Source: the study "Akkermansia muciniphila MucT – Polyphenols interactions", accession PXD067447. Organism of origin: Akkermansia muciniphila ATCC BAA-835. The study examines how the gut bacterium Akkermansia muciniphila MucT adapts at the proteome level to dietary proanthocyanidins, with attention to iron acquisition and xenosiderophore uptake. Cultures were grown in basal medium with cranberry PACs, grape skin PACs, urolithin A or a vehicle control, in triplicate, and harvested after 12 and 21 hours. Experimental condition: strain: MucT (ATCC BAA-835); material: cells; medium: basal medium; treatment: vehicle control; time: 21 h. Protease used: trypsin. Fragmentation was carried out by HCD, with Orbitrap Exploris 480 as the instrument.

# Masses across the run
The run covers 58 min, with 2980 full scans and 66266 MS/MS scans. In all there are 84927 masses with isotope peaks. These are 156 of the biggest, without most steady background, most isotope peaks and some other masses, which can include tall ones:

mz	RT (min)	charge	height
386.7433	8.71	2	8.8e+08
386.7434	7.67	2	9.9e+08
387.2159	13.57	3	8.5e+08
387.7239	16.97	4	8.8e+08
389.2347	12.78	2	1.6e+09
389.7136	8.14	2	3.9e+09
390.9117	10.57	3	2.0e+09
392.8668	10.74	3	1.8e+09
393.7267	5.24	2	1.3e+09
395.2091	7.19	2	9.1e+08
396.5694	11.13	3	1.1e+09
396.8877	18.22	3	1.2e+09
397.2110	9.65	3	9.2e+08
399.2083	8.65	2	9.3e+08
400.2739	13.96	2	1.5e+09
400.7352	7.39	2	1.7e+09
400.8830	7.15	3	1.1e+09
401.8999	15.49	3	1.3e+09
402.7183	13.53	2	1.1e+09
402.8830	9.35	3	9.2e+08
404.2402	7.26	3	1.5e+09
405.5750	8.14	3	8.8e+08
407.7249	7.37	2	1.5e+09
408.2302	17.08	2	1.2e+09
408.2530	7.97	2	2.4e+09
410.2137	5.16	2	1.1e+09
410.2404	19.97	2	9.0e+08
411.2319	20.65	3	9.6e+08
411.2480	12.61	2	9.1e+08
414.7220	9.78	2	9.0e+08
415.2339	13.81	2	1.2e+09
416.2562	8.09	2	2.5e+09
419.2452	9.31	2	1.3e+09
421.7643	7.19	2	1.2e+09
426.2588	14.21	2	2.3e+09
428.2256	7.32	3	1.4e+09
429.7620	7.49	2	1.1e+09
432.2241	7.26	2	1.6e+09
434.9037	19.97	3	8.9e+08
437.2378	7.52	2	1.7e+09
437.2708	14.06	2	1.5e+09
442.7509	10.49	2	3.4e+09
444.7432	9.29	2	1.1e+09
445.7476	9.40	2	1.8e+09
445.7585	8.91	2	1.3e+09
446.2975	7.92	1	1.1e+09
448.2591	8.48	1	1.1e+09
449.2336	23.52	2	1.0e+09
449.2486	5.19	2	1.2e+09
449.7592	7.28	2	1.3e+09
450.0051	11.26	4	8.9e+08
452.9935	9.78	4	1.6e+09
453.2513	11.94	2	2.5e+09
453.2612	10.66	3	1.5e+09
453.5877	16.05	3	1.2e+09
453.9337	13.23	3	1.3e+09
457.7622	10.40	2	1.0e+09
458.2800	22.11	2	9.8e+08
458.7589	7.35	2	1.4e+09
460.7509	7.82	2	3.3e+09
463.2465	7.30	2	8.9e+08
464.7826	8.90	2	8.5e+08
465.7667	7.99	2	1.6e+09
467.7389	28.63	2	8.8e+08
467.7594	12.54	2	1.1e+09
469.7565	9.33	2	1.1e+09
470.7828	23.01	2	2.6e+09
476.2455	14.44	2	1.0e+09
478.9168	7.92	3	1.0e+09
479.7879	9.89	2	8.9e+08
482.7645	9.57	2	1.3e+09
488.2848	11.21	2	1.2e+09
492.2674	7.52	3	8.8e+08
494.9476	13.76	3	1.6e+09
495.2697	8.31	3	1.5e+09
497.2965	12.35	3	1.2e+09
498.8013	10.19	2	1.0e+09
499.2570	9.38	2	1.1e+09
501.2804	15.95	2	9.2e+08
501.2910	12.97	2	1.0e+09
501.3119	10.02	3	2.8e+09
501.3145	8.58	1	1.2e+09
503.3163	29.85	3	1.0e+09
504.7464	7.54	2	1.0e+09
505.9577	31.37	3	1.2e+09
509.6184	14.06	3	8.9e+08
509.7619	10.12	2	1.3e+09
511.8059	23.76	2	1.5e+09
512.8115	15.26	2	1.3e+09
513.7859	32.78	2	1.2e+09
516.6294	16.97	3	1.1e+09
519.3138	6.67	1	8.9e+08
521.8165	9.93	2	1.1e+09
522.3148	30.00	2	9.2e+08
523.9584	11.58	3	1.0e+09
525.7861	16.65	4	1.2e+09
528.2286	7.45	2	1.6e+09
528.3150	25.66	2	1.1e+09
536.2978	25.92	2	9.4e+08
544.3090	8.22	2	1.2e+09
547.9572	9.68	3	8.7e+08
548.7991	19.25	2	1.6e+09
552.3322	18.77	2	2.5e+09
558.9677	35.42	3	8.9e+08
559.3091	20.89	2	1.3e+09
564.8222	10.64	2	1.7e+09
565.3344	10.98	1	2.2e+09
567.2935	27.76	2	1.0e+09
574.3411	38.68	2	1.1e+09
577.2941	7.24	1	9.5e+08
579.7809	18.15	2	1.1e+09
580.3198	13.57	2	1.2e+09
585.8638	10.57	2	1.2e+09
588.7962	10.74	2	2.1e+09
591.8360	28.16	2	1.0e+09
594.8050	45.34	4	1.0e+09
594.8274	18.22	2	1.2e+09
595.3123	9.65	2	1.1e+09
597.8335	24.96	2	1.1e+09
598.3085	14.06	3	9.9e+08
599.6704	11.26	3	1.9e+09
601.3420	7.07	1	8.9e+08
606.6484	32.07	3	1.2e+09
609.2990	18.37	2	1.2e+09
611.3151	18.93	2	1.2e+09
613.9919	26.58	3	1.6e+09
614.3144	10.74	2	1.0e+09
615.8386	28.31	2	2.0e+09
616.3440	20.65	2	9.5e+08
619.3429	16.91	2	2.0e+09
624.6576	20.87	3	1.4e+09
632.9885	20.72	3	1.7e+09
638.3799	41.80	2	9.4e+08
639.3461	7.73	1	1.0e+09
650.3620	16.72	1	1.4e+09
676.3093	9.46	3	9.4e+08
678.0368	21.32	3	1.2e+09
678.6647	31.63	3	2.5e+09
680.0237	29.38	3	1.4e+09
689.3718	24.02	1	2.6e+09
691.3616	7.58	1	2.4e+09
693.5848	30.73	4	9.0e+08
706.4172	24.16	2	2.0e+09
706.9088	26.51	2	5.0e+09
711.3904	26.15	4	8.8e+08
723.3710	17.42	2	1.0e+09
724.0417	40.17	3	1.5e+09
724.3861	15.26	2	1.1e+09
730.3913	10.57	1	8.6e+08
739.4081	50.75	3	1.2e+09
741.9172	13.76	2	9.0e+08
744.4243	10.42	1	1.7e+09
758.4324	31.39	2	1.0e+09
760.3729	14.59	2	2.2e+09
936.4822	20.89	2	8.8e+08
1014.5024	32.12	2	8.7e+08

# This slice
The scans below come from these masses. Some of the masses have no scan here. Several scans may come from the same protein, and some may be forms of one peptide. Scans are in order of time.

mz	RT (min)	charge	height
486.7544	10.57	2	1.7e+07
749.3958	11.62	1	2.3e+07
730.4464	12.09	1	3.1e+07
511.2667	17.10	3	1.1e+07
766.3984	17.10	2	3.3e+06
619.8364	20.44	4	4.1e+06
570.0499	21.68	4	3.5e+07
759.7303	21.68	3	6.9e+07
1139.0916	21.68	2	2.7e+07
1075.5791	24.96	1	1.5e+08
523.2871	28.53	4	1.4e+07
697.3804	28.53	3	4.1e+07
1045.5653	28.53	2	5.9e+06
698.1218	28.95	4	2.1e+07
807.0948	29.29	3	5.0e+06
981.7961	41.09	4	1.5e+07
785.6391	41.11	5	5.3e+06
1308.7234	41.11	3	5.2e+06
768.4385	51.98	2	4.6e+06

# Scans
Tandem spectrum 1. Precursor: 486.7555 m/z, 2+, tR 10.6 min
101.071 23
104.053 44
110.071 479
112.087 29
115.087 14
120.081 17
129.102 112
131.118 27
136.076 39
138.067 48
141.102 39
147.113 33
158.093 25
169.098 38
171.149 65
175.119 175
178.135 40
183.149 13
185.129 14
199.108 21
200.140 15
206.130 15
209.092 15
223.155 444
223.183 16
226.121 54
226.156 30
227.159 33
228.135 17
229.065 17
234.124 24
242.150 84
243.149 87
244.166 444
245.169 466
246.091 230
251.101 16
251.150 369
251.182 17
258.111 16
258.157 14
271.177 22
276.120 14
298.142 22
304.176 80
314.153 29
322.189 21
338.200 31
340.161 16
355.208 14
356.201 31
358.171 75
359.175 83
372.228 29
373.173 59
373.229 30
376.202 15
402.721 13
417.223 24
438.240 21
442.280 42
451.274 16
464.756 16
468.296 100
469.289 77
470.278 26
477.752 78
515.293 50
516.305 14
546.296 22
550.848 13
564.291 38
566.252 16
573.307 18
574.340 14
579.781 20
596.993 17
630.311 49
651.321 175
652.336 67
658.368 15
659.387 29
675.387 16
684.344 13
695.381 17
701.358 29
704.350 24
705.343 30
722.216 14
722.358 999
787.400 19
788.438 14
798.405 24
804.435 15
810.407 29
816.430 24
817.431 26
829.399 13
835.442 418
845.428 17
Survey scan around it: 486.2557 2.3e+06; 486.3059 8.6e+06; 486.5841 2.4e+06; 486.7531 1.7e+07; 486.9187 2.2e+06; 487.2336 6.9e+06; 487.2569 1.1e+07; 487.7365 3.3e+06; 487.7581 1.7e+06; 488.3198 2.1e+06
Candidate: HLASFQGGR
Certainty: near certain
From: Histidinol-phosphatase (Amuc_1427, B2UKX6)
Fragment annotation:
| m/z | ion |
|---|---|
| 101.071 | Imm-Q |
| 110.071 | Imm-H |
| 112.087 | Imm-R-NH3 |
| 120.081 | Imm-F |
| 158.093 | y1-NH3 |
| 175.119 | y1 |
| 185.129 | int LA |
| 223.155 | a2 |
| 251.150 | b2 |
| 304.176 | b3-H2O |
| 322.189 | b3 |
| 417.223 | y4 |
| 477.752 | precursor-H2O^2 |
| 564.291 | y5 |
| 651.321 | y6 |
| 684.344 | b6 |
| 704.350 | y7-H2O |
| 722.358 | y7 |
| 817.431 | y8-H2O |
| 835.442 | y8 |

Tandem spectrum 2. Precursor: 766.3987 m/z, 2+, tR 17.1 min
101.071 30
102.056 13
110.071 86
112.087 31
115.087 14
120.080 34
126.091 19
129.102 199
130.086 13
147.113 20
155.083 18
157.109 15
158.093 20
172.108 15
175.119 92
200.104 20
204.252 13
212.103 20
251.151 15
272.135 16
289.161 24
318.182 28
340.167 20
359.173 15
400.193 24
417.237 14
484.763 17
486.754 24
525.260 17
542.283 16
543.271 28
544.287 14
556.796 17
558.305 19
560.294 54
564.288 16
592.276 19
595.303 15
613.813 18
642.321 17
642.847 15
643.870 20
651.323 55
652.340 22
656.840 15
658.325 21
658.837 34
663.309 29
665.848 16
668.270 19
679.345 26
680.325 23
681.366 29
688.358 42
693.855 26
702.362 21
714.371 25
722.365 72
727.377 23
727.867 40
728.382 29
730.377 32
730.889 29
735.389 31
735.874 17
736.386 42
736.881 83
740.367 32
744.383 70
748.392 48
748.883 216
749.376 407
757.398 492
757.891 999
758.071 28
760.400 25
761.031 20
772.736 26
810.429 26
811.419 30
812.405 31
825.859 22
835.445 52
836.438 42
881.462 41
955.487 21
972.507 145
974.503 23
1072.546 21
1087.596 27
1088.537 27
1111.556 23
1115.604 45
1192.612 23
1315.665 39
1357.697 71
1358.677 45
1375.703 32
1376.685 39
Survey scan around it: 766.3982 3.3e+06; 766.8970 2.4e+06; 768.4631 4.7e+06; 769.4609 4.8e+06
Relative to scan 1, this peptide measures about 559.29 Da heavier. Recurring here: scan 1's y1, y5, y6, y7 and y8. Shifted by that mass: that scan's b2 to 810.429 (b7 here), b3 to 881.462 (b8 here).
Candidate: QAGFRHLASFQGGR
Certainty: near certain
From: Histidinol-phosphatase (Amuc_1427, B2UKX6)
Fragment annotation:
| m/z | ion |
|---|---|
| 101.071 | a1 |
| 110.071 | Imm-H |
| 112.087 | Imm-R-NH3 |
| 120.080 | Imm-F |
| 157.109 | y1-H2O |
| 158.093 | y1-NH3 |
| 172.108 | a2 |
| 175.119 | y1 |
| 200.104 | b2 |
| 251.151 | int HL |
| 272.135 | y3-NH3 |
| 289.161 | y3 |
| 400.193 | y4-NH3 |
| 484.763 | b9^2 |
| 486.754 | y9^2 |
| 542.283 | b5-H2O |
| 543.271 | b5-NH3 |
| 560.294 | b5 |
| 564.288 | y5 |
| 613.813 | b11-NH3^2 |
| 642.321 | b12-NH3^2 |
| 651.323 | y6 |
| 658.325 | y12-NH3^2 |
| 679.345 | b13^2 |
| 680.325 | b6-NH3 |
| 693.855 | y13-NH3^2 |
| 702.362 | y13^2 |
| 722.365 | y7 |
| 757.398 | precursor-H2O^2 |
| 757.891 | precursor-NH3^2 |
| 810.429 | b7 |
| 835.445 | y8 |
| 881.462 | b8 |
| 955.487 | y9-NH3 |
| 972.507 | y9 |
| 1111.556 | y10-NH3 |
| 1315.665 | y12-NH3 |
| 1357.697 | b13 |

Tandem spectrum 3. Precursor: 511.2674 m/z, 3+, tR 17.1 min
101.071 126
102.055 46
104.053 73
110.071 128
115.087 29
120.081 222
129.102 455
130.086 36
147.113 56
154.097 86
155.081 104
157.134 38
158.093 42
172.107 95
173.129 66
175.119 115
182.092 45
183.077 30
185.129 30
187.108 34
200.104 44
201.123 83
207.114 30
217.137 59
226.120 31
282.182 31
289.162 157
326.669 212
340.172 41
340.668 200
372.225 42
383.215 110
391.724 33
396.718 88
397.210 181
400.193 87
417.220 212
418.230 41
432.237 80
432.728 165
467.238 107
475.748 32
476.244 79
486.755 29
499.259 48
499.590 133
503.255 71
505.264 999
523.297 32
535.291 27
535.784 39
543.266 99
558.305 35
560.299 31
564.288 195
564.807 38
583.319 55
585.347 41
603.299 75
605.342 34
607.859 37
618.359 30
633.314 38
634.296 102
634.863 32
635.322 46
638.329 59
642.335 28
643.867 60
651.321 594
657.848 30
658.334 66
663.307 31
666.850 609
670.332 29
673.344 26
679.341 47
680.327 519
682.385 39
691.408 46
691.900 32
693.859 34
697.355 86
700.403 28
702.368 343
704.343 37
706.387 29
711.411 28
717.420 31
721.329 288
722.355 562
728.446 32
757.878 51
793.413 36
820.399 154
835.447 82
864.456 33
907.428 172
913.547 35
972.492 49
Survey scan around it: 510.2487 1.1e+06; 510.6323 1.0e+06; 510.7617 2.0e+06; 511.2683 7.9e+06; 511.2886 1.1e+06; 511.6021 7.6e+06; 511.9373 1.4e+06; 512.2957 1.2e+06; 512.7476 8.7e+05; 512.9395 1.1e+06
The same neutral mass as scan 2, at another charge and at about the same time. Recurring here: that scan's y3, y5, y6, y7, y8, y9, y9^2 and y13^2.
Candidate: QAGFRHLASFQGGR
Certainty: near certain
From: Histidinol-phosphatase (Amuc_1427, B2UKX6)
Fragment annotation:
| m/z | ion |
|---|---|
| 101.071 | a1 |
| 110.071 | Imm-H |
| 120.081 | Imm-F |
| 157.134 | int LA-CO |
| 158.093 | y1-NH3 |
| 172.107 | a2 |
| 175.119 | y1 |
| 182.092 | b2-H2O |
| 183.077 | b2-NH3 |
| 185.129 | int LA |
| 200.104 | b2 |
| 289.162 | y3 |
| 340.172 | b6-H2O^2 |
| 340.668 | b6-NH3^2 |
| 396.718 | b7-H2O^2 |
| 397.210 | b7-NH3^2 |
| 400.193 | y4-NH3 |
| 417.220 | y4 |
| 418.230 | y8^2 |
| 432.237 | b8-H2O^2 |
| 432.728 | b8-NH3^2 |
| 475.748 | b9-H2O^2 |
| 476.244 | b9-NH3^2 |
| 486.755 | y9^2 |
| 505.264 | precursor-H2O^3 |
| 543.266 | b5-NH3 |
| 560.299 | b5 |
| 564.288 | y5 |
| 564.807 | y10^2 |
| 633.314 | y6-H2O |
| 634.296 | y6-NH3 |
| 638.329 | y11^2 |
| 651.321 | y6 |
| 657.848 | y12-H2O^2 |
| 658.334 | y12-NH3^2 |
| 666.850 | y12^2 |
| 670.332 | b13-H2O^2 |
| 679.341 | b13^2 |
| 680.327 | b6-NH3 |
| 693.859 | y13-NH3^2 |
| 697.355 | b6 |
| 702.368 | y13^2 |
| 704.343 | y7-H2O |
| 722.355 | y7 |
| 793.413 | b7-NH3 |
| 835.447 | y8 |
| 864.456 | b8-NH3 |
| 972.492 | y9 |

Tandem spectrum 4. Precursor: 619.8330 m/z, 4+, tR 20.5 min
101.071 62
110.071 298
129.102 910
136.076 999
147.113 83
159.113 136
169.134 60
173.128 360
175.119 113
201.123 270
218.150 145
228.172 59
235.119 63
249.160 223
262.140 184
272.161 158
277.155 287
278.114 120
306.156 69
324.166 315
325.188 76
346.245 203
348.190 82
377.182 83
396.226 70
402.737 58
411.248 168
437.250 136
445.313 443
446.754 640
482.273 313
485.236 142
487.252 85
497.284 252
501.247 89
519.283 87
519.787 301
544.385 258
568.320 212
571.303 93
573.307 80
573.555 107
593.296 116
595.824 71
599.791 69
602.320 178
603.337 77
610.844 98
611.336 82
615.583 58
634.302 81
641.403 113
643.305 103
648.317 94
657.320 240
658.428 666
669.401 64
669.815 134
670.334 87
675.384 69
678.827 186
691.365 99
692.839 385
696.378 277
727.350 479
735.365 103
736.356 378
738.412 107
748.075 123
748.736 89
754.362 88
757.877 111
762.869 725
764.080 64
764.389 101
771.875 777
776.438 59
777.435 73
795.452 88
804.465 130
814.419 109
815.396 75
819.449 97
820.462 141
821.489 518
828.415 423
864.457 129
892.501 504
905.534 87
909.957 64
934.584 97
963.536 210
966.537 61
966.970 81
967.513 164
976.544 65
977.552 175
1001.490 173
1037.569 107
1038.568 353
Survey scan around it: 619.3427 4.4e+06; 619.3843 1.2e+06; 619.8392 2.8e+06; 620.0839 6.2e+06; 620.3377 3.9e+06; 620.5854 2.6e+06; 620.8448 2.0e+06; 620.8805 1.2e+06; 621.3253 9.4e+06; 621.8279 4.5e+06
Candidate: SVHINQQGHPSQASALYNVVKAK
Certainty: near certain
From: DUF3472 domain-containing protein (Amuc_1603, B2ULN6)
Fragment annotation:
| m/z | ion |
|---|---|
| 101.071 | Imm-Q |
| 110.071 | Imm-H |
| 129.102 | y1-H2O |
| 136.076 | Imm-Y |
| 147.113 | y1 |
| 159.113 | a2 |
| 201.123 | y2-NH3 |
| 218.150 | y2 |
| 228.172 | int VK |
| 235.119 | int HP |
| 249.160 | int LY-CO |
| 277.155 | int LY |
| 278.114 | int YN |
| 306.156 | b3-H2O |
| 324.166 | b3 |
| 346.245 | y3 |
| 348.190 | int ALY |
| 377.182 | int YNV |
| 402.737 | y7-NH3^2 |
| 411.248 | y7^2 |
| 437.250 | b4 |
| 445.313 | y4 |
| 501.247 | b9^2 |
| 544.385 | y5 |
| 573.307 | y21^4 |
| 573.555 | y21^4 iso1 |
| 593.296 | b11^2 |
| 641.403 | y6-NH3 |
| 648.317 | b12-H2O^2 |
| 657.320 | b12^2 |
| 658.428 | y6 |
| 692.839 | b13^2 |
| 727.350 | b14-H2O^2 |
| 736.356 | b14^2 |
| 738.412 | y14^2 |
| 762.869 | b15-H2O^2 |
| 764.080 | y21^3 |
| 771.875 | b15^2 |
| 804.465 | y7-NH3 |
| 821.489 | y7 |
| 828.415 | b16^2 |
| 909.957 | b17^2 |
| 966.970 | b18^2 |
| 1001.490 | b9 |
Probable second peptide in the scan: TVAFKASSALKD/2 at m/z 619.34, with y2 262.140, b3 272.161, y7 691.365, b10 976.544, y10 1037.569

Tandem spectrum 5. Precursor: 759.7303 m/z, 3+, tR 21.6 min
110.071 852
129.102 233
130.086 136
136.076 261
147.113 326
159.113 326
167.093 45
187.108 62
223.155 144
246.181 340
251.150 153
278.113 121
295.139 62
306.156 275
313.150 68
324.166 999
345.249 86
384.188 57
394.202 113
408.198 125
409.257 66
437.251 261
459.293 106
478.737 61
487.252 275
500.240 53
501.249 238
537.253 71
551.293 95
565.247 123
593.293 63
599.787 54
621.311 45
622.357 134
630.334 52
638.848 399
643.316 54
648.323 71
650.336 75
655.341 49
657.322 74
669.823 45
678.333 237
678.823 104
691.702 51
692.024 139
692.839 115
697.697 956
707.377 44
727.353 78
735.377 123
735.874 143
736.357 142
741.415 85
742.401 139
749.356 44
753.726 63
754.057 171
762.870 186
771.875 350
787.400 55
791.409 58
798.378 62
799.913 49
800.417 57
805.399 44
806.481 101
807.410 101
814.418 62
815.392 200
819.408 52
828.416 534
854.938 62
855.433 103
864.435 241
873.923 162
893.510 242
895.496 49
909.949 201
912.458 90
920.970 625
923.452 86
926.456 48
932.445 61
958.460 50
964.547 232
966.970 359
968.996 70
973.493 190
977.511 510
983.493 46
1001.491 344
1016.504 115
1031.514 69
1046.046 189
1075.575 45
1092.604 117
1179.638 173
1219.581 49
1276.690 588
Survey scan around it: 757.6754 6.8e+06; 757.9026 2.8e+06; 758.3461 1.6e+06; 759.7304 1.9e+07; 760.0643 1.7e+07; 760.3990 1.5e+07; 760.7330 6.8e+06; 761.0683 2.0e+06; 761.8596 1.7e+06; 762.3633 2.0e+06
Relative to scan 4, this peptide measures about 199.13 Da lighter. Recurring here: that scan's b12^2, b13^2, b14^2, b15^2, b16^2, b17^2, b18^2 and y1. Shifted by that mass, divided by the ion's charge: that scan's y4 to 246.181 (y2 here), y5 to 345.249 (y3 here), y6 to 459.293 (y4 here), y7 to 622.357 (y5 here), y14^2 to 638.848 (y12^2 here).
Candidate: SVHINQQGHPSQASALYNVVK
Certainty: near certain
From: DUF3472 domain-containing protein (Amuc_1603, B2ULN6)
Fragment annotation:
| m/z | ion |
|---|---|
| 110.071 | Imm-H |
| 129.102 | y1-H2O |
| 130.086 | y1-NH3 |
| 136.076 | Imm-Y |
| 147.113 | y1 |
| 159.113 | a2 |
| 187.108 | b2 |
| 223.155 | int HI-CO |
| 246.181 | y2 |
| 251.150 | int HI |
| 278.113 | int YN |
| 295.139 | int PSQ-H2O |
| 306.156 | b3-H2O |
| 313.150 | int PSQ |
| 324.166 | b3 |
| 345.249 | y3 |
| 384.188 | int PSQA |
| 409.257 | a4 |
| 437.251 | b4 |
| 459.293 | y4 |
| 501.249 | b9^2 |
| 551.293 | b5 |
| 593.293 | b11^2 |
| 622.357 | y5 |
| 630.334 | y12-NH3^2 |
| 638.848 | y12^2 |
| 657.322 | b12^2 |
| 692.839 | b13^2 |
| 697.697 | y19^3 |
| 707.377 | y13^2 |
| 727.353 | b14-H2O^2 |
| 736.357 | b14^2 |
| 753.726 | precursor-H2O^3 |
| 754.057 | precursor-NH3^3 |
| 762.870 | b15-H2O^2 |
| 771.875 | b15^2 |
| 791.409 | y15-NH3^2 |
| 799.913 | y15^2 |
| 800.417 | y15^2 iso1 |
| 806.481 | y7 |
| 807.410 | b7 |
| 819.408 | b16-H2O^2 |
| 828.416 | b16^2 |
| 854.938 | y16-H2O^2 |
| 855.433 | y16-NH3^2 |
| 864.435 | b8 |
| 893.510 | y8 |
| 909.949 | b17^2 |
| 912.458 | y17-NH3^2 |
| 920.970 | y17^2 |
| 958.460 | b18-NH3^2 |
| 964.547 | y9 |
| 966.970 | b18^2 |
| 968.996 | y18-NH3^2 |
| 973.493 | a9 |
| 977.511 | y18^2 |
| 1001.491 | b9 |
| 1016.504 | b19^2 |
| 1046.046 | y19^2 |
| 1075.575 | y10-NH3 |
| 1092.604 | y10 |
| 1179.638 | y11 |
| 1276.690 | y12 |

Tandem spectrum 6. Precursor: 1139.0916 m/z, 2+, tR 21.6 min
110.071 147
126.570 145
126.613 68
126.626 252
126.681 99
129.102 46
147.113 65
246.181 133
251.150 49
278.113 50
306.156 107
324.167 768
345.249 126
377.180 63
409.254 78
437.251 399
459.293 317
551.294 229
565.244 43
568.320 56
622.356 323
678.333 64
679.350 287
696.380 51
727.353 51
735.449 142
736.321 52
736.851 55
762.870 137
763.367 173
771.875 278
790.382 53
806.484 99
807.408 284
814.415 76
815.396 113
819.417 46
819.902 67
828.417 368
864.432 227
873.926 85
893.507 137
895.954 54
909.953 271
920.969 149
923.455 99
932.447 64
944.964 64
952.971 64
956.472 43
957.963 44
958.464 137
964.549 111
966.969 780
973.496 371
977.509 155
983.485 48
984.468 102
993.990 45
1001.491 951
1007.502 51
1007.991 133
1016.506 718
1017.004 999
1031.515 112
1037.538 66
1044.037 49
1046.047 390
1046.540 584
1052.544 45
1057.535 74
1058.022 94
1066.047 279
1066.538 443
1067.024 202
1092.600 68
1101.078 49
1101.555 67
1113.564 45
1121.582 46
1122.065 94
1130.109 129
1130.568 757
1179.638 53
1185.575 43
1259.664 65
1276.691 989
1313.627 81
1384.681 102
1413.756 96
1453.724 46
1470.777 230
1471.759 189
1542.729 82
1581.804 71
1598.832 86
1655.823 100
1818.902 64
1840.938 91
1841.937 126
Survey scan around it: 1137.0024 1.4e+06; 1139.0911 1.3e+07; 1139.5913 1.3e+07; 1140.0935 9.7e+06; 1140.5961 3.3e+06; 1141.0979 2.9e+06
The same neutral mass as scan 5, at another charge and at about the same time. Recurring here: that scan's y8, y9, y10, y11, y12, y17^2, y18^2 and y19^2.
Candidate: SVHINQQGHPSQASALYNVVK
Certainty: near certain
From: DUF3472 domain-containing protein (Amuc_1603, B2ULN6)
Fragment annotation:
| m/z | ion |
|---|---|
| 110.071 | Imm-H |
| 129.102 | y1-H2O |
| 147.113 | y1 |
| 246.181 | y2 |
| 251.150 | int HI |
| 278.113 | int YN |
| 306.156 | b3-H2O |
| 324.167 | b3 |
| 345.249 | y3 |
| 377.180 | int YNV |
| 409.254 | a4 |
| 437.251 | b4 |
| 459.293 | y4 |
| 551.294 | b5 |
| 622.356 | y5 |
| 679.350 | b6 |
| 727.353 | b14-H2O^2 |
| 735.449 | y6 |
| 762.870 | b15-H2O^2 |
| 763.367 | b15-NH3^2 |
| 771.875 | b15^2 |
| 790.382 | b7-NH3 |
| 806.484 | y7 |
| 807.408 | b7 |
| 819.417 | b16-H2O^2 |
| 819.902 | b16-NH3^2 |
| 828.417 | b16^2 |
| 864.432 | b8 |
| 893.507 | y8 |
| 909.953 | b17^2 |
| 920.969 | y17^2 |
| 957.963 | b18-H2O^2 |
| 958.464 | b18-NH3^2 |
| 964.549 | y9 |
| 966.969 | b18^2 |
| 973.496 | a9 |
| 977.509 | y18^2 |
| 983.485 | b9-H2O |
| 984.468 | b9-NH3 |
| 1001.491 | b9 |
| 1007.502 | b19-H2O^2 |
| 1007.991 | b19-NH3^2 |
| 1016.506 | b19^2 |
| 1017.004 | b19^2 iso1 |
| 1037.538 | y19-NH3^2 |
| 1046.047 | y19^2 |
| 1046.540 | y19^2 iso1 |
| 1057.535 | b20-NH3^2 |
| 1066.047 | b20^2 |
| 1092.600 | y10 |
| 1130.568 | precursor-NH3^2 |
| 1179.638 | y11 |
| 1185.575 | b11 |
| 1259.664 | y12-NH3 |
| 1276.691 | y12 |
| 1313.627 | b12 |
| 1384.681 | b13 |
| 1413.756 | y13 |
| 1470.777 | y14 |
| 1542.729 | b15 |
| 1581.804 | y15-NH3 |
| 1598.832 | y15 |
| 1655.823 | b16 |
| 1818.902 | b17 |
| 1840.938 | y17 |
| 1841.937 | y17 iso1 |

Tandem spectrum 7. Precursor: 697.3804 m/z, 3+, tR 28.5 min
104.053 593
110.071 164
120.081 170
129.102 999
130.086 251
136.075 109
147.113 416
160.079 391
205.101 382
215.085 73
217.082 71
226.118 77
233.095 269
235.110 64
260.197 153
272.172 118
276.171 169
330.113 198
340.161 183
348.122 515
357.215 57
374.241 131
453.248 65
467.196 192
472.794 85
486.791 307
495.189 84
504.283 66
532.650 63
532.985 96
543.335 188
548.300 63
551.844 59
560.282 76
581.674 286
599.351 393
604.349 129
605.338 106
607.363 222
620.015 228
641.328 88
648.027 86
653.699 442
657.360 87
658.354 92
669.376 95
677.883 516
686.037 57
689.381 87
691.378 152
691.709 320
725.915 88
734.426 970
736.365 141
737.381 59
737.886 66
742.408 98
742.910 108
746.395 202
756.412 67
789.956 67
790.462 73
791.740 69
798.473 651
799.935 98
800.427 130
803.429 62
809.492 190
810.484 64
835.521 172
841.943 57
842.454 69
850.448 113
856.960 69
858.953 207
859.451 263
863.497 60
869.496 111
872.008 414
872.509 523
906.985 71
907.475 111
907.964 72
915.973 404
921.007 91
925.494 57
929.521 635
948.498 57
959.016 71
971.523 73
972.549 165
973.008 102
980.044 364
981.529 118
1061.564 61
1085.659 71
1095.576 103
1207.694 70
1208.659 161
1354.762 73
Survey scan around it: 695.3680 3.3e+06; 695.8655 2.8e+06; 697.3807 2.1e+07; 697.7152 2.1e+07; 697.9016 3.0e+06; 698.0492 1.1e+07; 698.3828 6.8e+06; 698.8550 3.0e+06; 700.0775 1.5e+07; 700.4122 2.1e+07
Candidate: MTDFKLFQNRPLPQNIK
Certainty: near certain
From: DUF3472 domain-containing protein (Amuc_1603, B2ULN6)
Fragment annotation:
| m/z | ion |
|---|---|
| 104.053 | Imm-M |
| 120.081 | Imm-F |
| 129.102 | y1-H2O |
| 130.086 | y1-NH3 |
| 147.113 | y1 |
| 205.101 | a2 |
| 215.085 | b2-H2O |
| 217.082 | int TD |
| 226.118 | int PQ |
| 233.095 | b2 |
| 260.197 | y2 |
| 276.171 | int FK |
| 330.113 | b3-H2O |
| 340.161 | int PQN |
| 348.122 | b3 |
| 357.215 | y3-NH3 |
| 374.241 | y3 |
| 453.248 | int LPQN |
| 467.196 | a4 |
| 495.189 | b4 |
| 504.283 | int DFKL |
| 581.674 | y14^3 |
| 599.351 | y5 |
| 604.349 | y10^2 |
| 620.015 | y15^3 |
| 641.328 | b10^2 |
| 653.699 | y16^3 |
| 669.376 | y11-NH3^2 |
| 677.883 | y11^2 |
| 691.378 | precursor-H2O^3 |
| 691.709 | precursor-NH3^3 |
| 725.915 | y12-NH3^2 |
| 734.426 | y12^2 |
| 736.365 | b6 |
| 737.381 | b12-H2O^2 |
| 737.886 | b12-NH3^2 |
| 746.395 | b12^2 |
| 789.956 | y13-NH3^2 |
| 790.462 | y13-NH3^2 iso1 |
| 798.473 | y13^2 |
| 809.492 | y7 |
| 858.953 | b14^2 |
| 859.451 | b14^2 iso1 |
| 863.497 | y14-NH3^2 |
| 872.008 | y14^2 |
| 872.509 | y14^2 iso1 |
| 915.973 | b15^2 |
| 921.007 | y15-NH3^2 |
| 929.521 | y15^2 |
| 971.523 | y16-NH3^2 |
| 980.044 | y16^2 |
| 1207.694 | y10 |
| 1354.762 | y11 |

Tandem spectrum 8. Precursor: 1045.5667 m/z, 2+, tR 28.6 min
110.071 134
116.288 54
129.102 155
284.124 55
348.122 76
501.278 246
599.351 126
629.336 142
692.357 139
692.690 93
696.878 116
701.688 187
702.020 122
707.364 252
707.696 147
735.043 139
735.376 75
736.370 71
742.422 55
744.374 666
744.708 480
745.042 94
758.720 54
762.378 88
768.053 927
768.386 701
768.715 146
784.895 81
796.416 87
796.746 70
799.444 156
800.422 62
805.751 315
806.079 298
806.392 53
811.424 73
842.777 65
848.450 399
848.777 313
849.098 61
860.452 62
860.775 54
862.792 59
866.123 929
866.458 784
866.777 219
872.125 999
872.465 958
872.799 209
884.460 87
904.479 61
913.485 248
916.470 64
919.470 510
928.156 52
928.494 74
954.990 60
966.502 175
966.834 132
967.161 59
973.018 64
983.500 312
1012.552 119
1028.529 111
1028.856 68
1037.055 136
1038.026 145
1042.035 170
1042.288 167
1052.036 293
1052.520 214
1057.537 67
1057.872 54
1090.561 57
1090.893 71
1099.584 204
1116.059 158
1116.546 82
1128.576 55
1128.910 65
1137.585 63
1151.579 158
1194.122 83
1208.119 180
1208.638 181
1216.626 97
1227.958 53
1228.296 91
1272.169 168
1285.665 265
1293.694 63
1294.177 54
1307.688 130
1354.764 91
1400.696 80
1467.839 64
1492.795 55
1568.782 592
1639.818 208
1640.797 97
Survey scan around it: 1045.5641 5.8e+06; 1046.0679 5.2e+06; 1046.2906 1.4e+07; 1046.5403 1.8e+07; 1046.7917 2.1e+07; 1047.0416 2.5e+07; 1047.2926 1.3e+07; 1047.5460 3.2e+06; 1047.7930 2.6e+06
The same neutral mass as scan 7, at another charge and at about the same time. Recurring here: that scan's b3, b6, y5 and y11.
Candidate: MTDFKLFQNRPLPQNIK
Certainty: very likely
From: DUF3472 domain-containing protein (Amuc_1603, B2ULN6)
Fragment annotation:
| m/z | ion |
|---|---|
| 129.102 | y1-H2O |
| 348.122 | b3 |
| 599.351 | y5 |
| 736.370 | b6 |
| 1037.055 | precursor-NH3^2 |
| 1354.764 | y11 |
| 1467.839 | y12 |
Probable second peptide in the scan: HRVTNWTLLRDQTTDAGHQALKAPADWSVNGIQPAGTR/4 at m/z 1046.29, with y5 501.278, y6 629.336, y7 742.422, y8 799.444, y9 913.485, y10 1012.552, y11 1099.584, y12 1285.665, y13 1400.696, y15 1568.782, y16 1639.818

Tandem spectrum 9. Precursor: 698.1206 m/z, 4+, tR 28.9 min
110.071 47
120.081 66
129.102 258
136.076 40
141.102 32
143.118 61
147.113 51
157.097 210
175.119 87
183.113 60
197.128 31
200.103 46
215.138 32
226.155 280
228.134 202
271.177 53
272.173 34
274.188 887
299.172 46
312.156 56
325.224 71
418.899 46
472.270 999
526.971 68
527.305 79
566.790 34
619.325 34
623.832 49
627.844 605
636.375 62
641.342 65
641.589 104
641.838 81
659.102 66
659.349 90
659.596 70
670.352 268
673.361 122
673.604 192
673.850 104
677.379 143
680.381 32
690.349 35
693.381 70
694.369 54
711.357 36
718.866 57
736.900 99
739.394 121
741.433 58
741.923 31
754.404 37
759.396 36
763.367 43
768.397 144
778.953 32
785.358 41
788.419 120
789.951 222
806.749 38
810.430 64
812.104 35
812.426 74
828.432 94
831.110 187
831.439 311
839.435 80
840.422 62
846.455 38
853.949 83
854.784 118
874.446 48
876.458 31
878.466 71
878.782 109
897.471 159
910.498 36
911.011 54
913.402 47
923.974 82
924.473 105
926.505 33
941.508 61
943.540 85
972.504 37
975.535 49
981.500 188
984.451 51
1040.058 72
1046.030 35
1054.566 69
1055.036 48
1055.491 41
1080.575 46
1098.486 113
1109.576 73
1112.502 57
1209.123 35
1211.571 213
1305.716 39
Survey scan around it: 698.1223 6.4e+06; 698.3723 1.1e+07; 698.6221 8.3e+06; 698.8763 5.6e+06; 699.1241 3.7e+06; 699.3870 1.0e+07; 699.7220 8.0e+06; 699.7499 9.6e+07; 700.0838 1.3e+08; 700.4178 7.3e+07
Candidate: VGAAGAFHEEELPKVPVDPTSLRDVR
Certainty: near certain
From: MotA/TolQ/ExbB proton channel (Amuc_1238, B2URH8)
Fragment annotation:
| m/z | ion |
|---|---|
| 110.071 | Imm-H |
| 120.081 | Imm-F |
| 129.102 | a2 |
| 157.097 | b2 |
| 175.119 | y1 |
| 197.128 | int VP |
| 200.103 | int GAA |
| 226.155 | int PK |
| 228.134 | b3 |
| 271.177 | a4 |
| 274.188 | y2 |
| 299.172 | b4 |
| 312.156 | int PVD |
| 325.224 | int PKV |
| 418.899 | y11^3 |
| 472.270 | y8^2 |
| 526.971 | y14^3 |
| 527.305 | y4-H2O |
| 619.325 | y11-NH3^2 |
| 627.844 | y11^2 |
| 636.375 | int PKVPVD |
| 641.342 | y23^4 |
| 641.589 | y23^4 iso1 |
| 641.838 | y23^4 iso2 |
| 659.102 | y24^4 |
| 659.349 | y24^4 iso1 |
| 659.596 | y24^4 iso2 |
| 670.352 | int PTSLRD |
| 677.379 | y12^2 |
| 711.357 | b8 |
| 718.866 | b14^2 |
| 739.394 | y19^3 |
| 741.433 | y13^2 |
| 759.396 | b15-H2O^2 |
| 768.397 | b15^2 |
| 788.419 | y20^3 |
| 789.951 | y14^2 |
| 812.104 | y21^3 |
| 831.110 | y22^3 |
| 831.439 | y22^3 iso1 |
| 839.435 | b24^3 |
| 854.784 | y23^3 |
| 878.466 | y24^3 |
| 897.471 | y25^3 |
| 911.011 | y16^2 |
| 923.974 | b18^2 |
| 924.473 | b18^2 iso1 |
| 926.505 | y8-NH3 |
| 943.540 | y8 |
| 972.504 | b19^2 |
| 975.535 | y17^2 |
| 1040.058 | y18^2 |
| 1098.486 | b11 |
| 1209.123 | y21-NH3^2 |
| 1211.571 | b12 |

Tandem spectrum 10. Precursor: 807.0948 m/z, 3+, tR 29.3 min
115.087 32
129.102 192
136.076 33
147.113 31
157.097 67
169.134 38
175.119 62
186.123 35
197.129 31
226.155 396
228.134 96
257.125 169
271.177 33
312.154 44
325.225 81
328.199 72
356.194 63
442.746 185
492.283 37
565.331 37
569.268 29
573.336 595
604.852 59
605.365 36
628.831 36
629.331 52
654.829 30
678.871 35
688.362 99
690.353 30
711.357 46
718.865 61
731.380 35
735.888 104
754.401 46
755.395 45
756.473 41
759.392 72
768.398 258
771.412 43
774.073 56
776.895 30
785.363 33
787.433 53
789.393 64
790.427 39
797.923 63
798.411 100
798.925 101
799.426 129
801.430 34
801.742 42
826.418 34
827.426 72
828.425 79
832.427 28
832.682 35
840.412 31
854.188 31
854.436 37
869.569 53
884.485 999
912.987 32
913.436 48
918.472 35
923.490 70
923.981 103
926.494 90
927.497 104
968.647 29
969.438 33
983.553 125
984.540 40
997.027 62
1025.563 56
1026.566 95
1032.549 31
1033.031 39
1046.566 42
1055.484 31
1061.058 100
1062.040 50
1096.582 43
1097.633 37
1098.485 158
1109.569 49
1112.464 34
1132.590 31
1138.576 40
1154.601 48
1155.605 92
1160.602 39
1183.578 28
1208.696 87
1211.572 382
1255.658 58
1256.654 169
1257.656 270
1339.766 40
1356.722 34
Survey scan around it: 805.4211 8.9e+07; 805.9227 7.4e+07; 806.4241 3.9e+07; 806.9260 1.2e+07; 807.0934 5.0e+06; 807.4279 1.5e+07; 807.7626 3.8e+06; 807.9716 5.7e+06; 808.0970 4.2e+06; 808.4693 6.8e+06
Relative to scan 9, this peptide measures about 370.19 Da lighter. Recurring here: scan 9's b3, b8, b11, b12, b14^2, b15^2, b18^2 and y1. Moved by the same mass, divided by the ion's charge: scan 9's y8 to 573.336 (y5 here), y11^2 to 442.746 (y8^2 here), y12^2 to 492.283 (y9^2 here), y14^2 to 604.852 (y11^2 here), y23^3 to 731.380 (y20^3 here).
Candidate: VGAAGAFHEEELPKVPVDPTSLR
Certainty: near certain
From: MotA/TolQ/ExbB proton channel (Amuc_1238, B2URH8)
Fragment annotation:
| m/z | ion |
|---|---|
| 129.102 | a2 |
| 157.097 | b2 |
| 169.134 | int VP-CO |
| 175.119 | y1 |
| 197.129 | int VP |
| 226.155 | int PK |
| 228.134 | b3 |
| 257.125 | int GAAG |
| 271.177 | y2-NH3 |
| 312.154 | int PVD |
| 325.225 | int PKV |
| 328.199 | a5 |
| 356.194 | b5 |
| 442.746 | y8^2 |
| 492.283 | y9^2 |
| 573.336 | y5 |
| 604.852 | y11^2 |
| 688.362 | y6 |
| 711.357 | b8 |
| 718.865 | b14^2 |
| 731.380 | y20^3 |
| 759.392 | b15-H2O^2 |
| 768.398 | b15^2 |
| 774.073 | y22^3 |
| 787.433 | y7 |
| 840.412 | b9 |
| 884.485 | y8 |
| 923.490 | y16^2 |
| 923.981 | b18^2 |
| 969.438 | b10 |
| 983.553 | y9 |
| 997.027 | y17^2 |
| 1032.549 | y18^2 |
| 1061.058 | y19^2 |
| 1096.582 | y20^2 |
| 1098.485 | b11 |
| 1160.602 | y22^2 |
| 1183.578 | a12 |
| 1208.696 | y11 |
| 1211.572 | b12 |

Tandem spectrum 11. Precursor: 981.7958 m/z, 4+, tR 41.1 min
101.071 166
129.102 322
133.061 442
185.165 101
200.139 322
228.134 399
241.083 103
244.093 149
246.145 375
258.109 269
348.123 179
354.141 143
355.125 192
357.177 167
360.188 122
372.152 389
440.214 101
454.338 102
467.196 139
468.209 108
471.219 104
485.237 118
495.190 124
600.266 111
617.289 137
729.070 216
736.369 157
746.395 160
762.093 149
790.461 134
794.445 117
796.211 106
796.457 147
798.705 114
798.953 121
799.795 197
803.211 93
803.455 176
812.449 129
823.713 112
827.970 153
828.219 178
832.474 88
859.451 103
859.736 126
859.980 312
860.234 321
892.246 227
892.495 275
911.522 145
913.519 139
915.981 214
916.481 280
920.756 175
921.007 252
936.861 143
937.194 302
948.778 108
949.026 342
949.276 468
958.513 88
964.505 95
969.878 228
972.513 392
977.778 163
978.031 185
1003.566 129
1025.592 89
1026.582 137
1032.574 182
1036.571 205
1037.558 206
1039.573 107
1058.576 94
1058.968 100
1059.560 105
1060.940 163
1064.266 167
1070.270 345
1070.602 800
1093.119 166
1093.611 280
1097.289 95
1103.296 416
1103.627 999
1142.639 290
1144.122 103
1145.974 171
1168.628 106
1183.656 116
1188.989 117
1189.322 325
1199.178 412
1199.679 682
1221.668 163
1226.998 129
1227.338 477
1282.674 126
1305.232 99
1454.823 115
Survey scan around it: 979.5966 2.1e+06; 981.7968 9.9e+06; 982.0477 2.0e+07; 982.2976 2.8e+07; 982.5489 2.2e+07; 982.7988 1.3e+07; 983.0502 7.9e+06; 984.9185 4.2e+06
Relative to scan 7, this peptide measures about 1834.03 Da heavier. Shared peaks include that scan's b3, b4, b6, b12^2 and b15^2.
Candidate: MTDFKLFQNRPLPQNIKLVLPDKAVTSLVQENIN
Certainty: near certain
From: DUF3472 domain-containing protein (Amuc_1603, B2ULN6)
Fragment annotation:
| m/z | ion |
|---|---|
| 101.071 | Imm-Q |
| 133.061 | y1 |
| 228.134 | y2-H2O |
| 246.145 | y2 |
| 348.123 | b3 |
| 354.141 | int QEN-H2O |
| 357.177 | int VQE |
| 360.188 | y3 |
| 372.152 | int QEN |
| 454.338 | int IKLV |
| 467.196 | a4 |
| 471.219 | y4-H2O |
| 485.237 | int QENI |
| 495.190 | b4 |
| 600.266 | y5-NH3 |
| 617.289 | y5 |
| 729.070 | b18^3 |
| 736.369 | b6 |
| 746.395 | b12^2 |
| 762.093 | b19^3 |
| 799.795 | b20^3 |
| 915.981 | b15^2 |
| 916.481 | y8 |
| 936.861 | b24^3 |
| 937.194 | b24^3 iso1 |
| 949.026 | y33^4 |
| 949.276 | y33^4 iso1 |
| 969.878 | b25^3 |
| 972.513 | b16^2 |
| 1003.566 | b26^3 |
| 1032.574 | b27^3 |
| 1036.571 | b17^2 |
| 1070.270 | b28^3 |
| 1070.602 | b28^3 iso1 |
| 1103.296 | b29^3 |
| 1103.627 | b29^3 iso1 |
| 1142.639 | b19^2 |
| 1145.974 | b30^3 |
| 1188.989 | b31^3 |
| 1189.322 | b31^3 iso1 |
| 1199.178 | b20^2 |
| 1199.679 | b20^2 iso1 |
| 1226.998 | b32^3 |
| 1227.338 | b32^3 iso1 |
| 1305.232 | b22^2 |

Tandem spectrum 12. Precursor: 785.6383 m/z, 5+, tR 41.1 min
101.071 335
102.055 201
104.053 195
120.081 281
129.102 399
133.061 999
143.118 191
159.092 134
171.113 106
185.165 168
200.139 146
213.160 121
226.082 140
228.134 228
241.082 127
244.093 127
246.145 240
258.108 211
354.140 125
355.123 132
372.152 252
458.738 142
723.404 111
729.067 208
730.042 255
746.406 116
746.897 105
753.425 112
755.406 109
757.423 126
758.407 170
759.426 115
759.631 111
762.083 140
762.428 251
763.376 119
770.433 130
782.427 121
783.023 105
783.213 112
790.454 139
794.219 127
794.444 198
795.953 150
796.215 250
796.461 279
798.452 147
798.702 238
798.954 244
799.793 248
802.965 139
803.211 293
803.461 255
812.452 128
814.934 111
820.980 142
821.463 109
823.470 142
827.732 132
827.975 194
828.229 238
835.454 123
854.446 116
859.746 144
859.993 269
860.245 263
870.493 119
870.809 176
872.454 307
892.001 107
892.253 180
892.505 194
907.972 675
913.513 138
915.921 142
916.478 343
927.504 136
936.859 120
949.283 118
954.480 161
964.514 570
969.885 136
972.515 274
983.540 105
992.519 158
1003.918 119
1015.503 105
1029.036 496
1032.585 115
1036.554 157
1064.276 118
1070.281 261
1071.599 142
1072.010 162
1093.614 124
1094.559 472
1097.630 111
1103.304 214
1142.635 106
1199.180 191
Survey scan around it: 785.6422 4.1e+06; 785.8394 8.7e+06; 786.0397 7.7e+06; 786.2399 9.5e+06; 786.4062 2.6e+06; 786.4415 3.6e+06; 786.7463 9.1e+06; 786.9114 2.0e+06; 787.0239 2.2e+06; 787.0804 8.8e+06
The same neutral mass as scan 11, in a different charge state and at about the same time. The peaks in common include scan 11's b24^3, b25^3, b27^3, b28^3, b29^3, y1, y2 and y8.
Candidate: MTDFKLFQNRPLPQNIKLVLPDKAVTSLVQENIN
Certainty: very likely
From: DUF3472 domain-containing protein (Amuc_1603, B2ULN6)
Fragment annotation:
| m/z | ion |
|---|---|
| 101.071 | Imm-Q |
| 102.055 | Imm-E |
| 104.053 | Imm-M |
| 120.081 | Imm-F |
| 133.061 | y1 |
| 228.134 | y2-H2O |
| 246.145 | y2 |
| 354.140 | int QEN-H2O |
| 372.152 | int QEN |
| 729.067 | b18^3 |
| 746.406 | b12^2 |
| 755.406 | y14-H2O^2 |
| 759.426 | y33^5 |
| 759.631 | y33^5 iso1 |
| 762.083 | b19^3 |
| 799.793 | b20^3 |
| 870.493 | y16^2 |
| 916.478 | y8 |
| 936.859 | b24^3 |
| 969.885 | b25^3 |
| 972.515 | b16^2 |
| 1032.585 | b27^3 |
| 1036.554 | b17^2 |
| 1070.281 | b28^3 |
| 1103.304 | b29^3 |
| 1142.635 | b19^2 |
| 1199.180 | b20^2 |

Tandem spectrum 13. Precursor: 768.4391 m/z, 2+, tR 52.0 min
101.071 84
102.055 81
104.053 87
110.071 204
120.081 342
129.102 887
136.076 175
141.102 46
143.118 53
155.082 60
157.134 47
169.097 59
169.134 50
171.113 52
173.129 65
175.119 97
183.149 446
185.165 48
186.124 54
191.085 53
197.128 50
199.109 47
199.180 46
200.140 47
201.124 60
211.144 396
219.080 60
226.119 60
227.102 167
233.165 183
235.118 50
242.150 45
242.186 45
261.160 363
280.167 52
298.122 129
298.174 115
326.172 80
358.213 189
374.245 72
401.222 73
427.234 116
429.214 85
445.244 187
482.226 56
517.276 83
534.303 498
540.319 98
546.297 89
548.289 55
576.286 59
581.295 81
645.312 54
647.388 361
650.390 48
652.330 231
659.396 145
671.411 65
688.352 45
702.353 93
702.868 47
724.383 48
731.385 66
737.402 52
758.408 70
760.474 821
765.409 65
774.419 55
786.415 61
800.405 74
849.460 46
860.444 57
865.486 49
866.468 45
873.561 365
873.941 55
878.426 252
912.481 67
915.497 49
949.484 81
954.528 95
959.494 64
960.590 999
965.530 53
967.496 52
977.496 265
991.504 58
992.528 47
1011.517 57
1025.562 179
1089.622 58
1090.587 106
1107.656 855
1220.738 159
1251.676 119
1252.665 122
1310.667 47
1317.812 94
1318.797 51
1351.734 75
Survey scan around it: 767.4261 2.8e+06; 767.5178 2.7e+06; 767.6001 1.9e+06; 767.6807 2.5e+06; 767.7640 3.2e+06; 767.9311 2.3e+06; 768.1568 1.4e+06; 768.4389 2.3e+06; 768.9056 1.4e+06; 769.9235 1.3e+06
Candidate: MSPLFSIIIPVYR
Certainty: near certain
From: Glycosyl transferase family 2 (Amuc_2094, B2UPM5)
Fragment annotation:
| m/z | ion |
|---|---|
| 104.053 | Imm-M |
| 120.081 | Imm-F |
| 136.076 | Imm-Y |
| 169.134 | int PV-CO |
| 173.129 | int SI-CO |
| 175.119 | y1 |
| 183.149 | int PL-CO |
| 191.085 | a2 |
| 197.128 | int PV |
| 201.124 | int SI |
| 211.144 | int PL |
| 219.080 | b2 |
| 233.165 | int LF-CO |
| 261.160 | int LF |
| 280.167 | int SPL-H2O |
| 298.122 | b3-H2O |
| 298.174 | int SPL |
| 358.213 | int PLF |
| 401.222 | a4 |
| 429.214 | b4 |
| 445.244 | int SPLF |
| 517.276 | y4-NH3 |
| 534.303 | y4 |
| 548.289 | a5 |
| 576.286 | b5 |
| 645.312 | b6-H2O |
| 647.388 | y5 |
| 650.390 | y11-H2O^2 |
| 659.396 | y11^2 |
| 671.411 | int PLFSII |
| 760.474 | y6 |
| 873.561 | y7 |
| 960.590 | y8 |
| 1107.656 | y9 |
| 1220.738 | y10 |
| 1317.812 | y11 |

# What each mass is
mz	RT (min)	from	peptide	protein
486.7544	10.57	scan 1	HLASFQGGR	Histidinol-phosphatase (B2UKX6)
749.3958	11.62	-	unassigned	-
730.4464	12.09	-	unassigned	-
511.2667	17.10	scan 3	QAGFRHLASFQGGR	Histidinol-phosphatase (B2UKX6)
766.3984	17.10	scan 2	QAGFRHLASFQGGR	Histidinol-phosphatase (B2UKX6)
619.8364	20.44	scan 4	SVHINQQGHPSQASALYNVVKAK	DUF3472 domain-containing protein (B2ULN6)
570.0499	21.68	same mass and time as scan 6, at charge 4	SVHINQQGHPSQASALYNVVK	DUF3472 domain-containing protein (B2ULN6)
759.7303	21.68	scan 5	SVHINQQGHPSQASALYNVVK	DUF3472 domain-containing protein (B2ULN6)
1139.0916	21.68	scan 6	SVHINQQGHPSQASALYNVVK	DUF3472 domain-containing protein (B2ULN6)
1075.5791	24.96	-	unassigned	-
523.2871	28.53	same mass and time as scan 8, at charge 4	MTDFKLFQNRPLPQNIK	DUF3472 domain-containing protein (B2ULN6)
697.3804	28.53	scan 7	MTDFKLFQNRPLPQNIK	DUF3472 domain-containing protein (B2ULN6)
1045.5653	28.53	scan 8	MTDFKLFQNRPLPQNIK	DUF3472 domain-containing protein (B2ULN6)
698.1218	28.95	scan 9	VGAAGAFHEEELPKVPVDPTSLRDVR	MotA/TolQ/ExbB proton channel (B2URH8)
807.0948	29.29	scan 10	VGAAGAFHEEELPKVPVDPTSLR	MotA/TolQ/ExbB proton channel (B2URH8)
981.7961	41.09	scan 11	MTDFKLFQNRPLPQNIKLVLPDKAVTSLVQENIN	DUF3472 domain-containing protein (B2ULN6)
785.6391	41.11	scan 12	MTDFKLFQNRPLPQNIKLVLPDKAVTSLVQENIN	DUF3472 domain-containing protein (B2ULN6)
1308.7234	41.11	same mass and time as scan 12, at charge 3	MTDFKLFQNRPLPQNIKLVLPDKAVTSLVQENIN	DUF3472 domain-containing protein (B2ULN6)
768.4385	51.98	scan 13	MSPLFSIIIPVYR	Glycosyl transferase family 2 (B2UPM5)

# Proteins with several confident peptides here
- Scans 1, 2 and 3: 2 peptides of Histidinol-phosphatase (Amuc_1427, B2UKX6). These scans cover residues 247-260 of its 269 residues.
- Scans 4, 5, 6, 7, 8, 11 and 12: 4 peptides of DUF3472 domain-containing protein (Amuc_1603, B2ULN6). These scans cover residues 35-57 and 261-294 of its 294 residues.
- Scans 9 and 10: 2 peptides of MotA/TolQ/ExbB proton channel (Amuc_1238, B2URH8). These scans cover residues 236-261 of its 263 residues.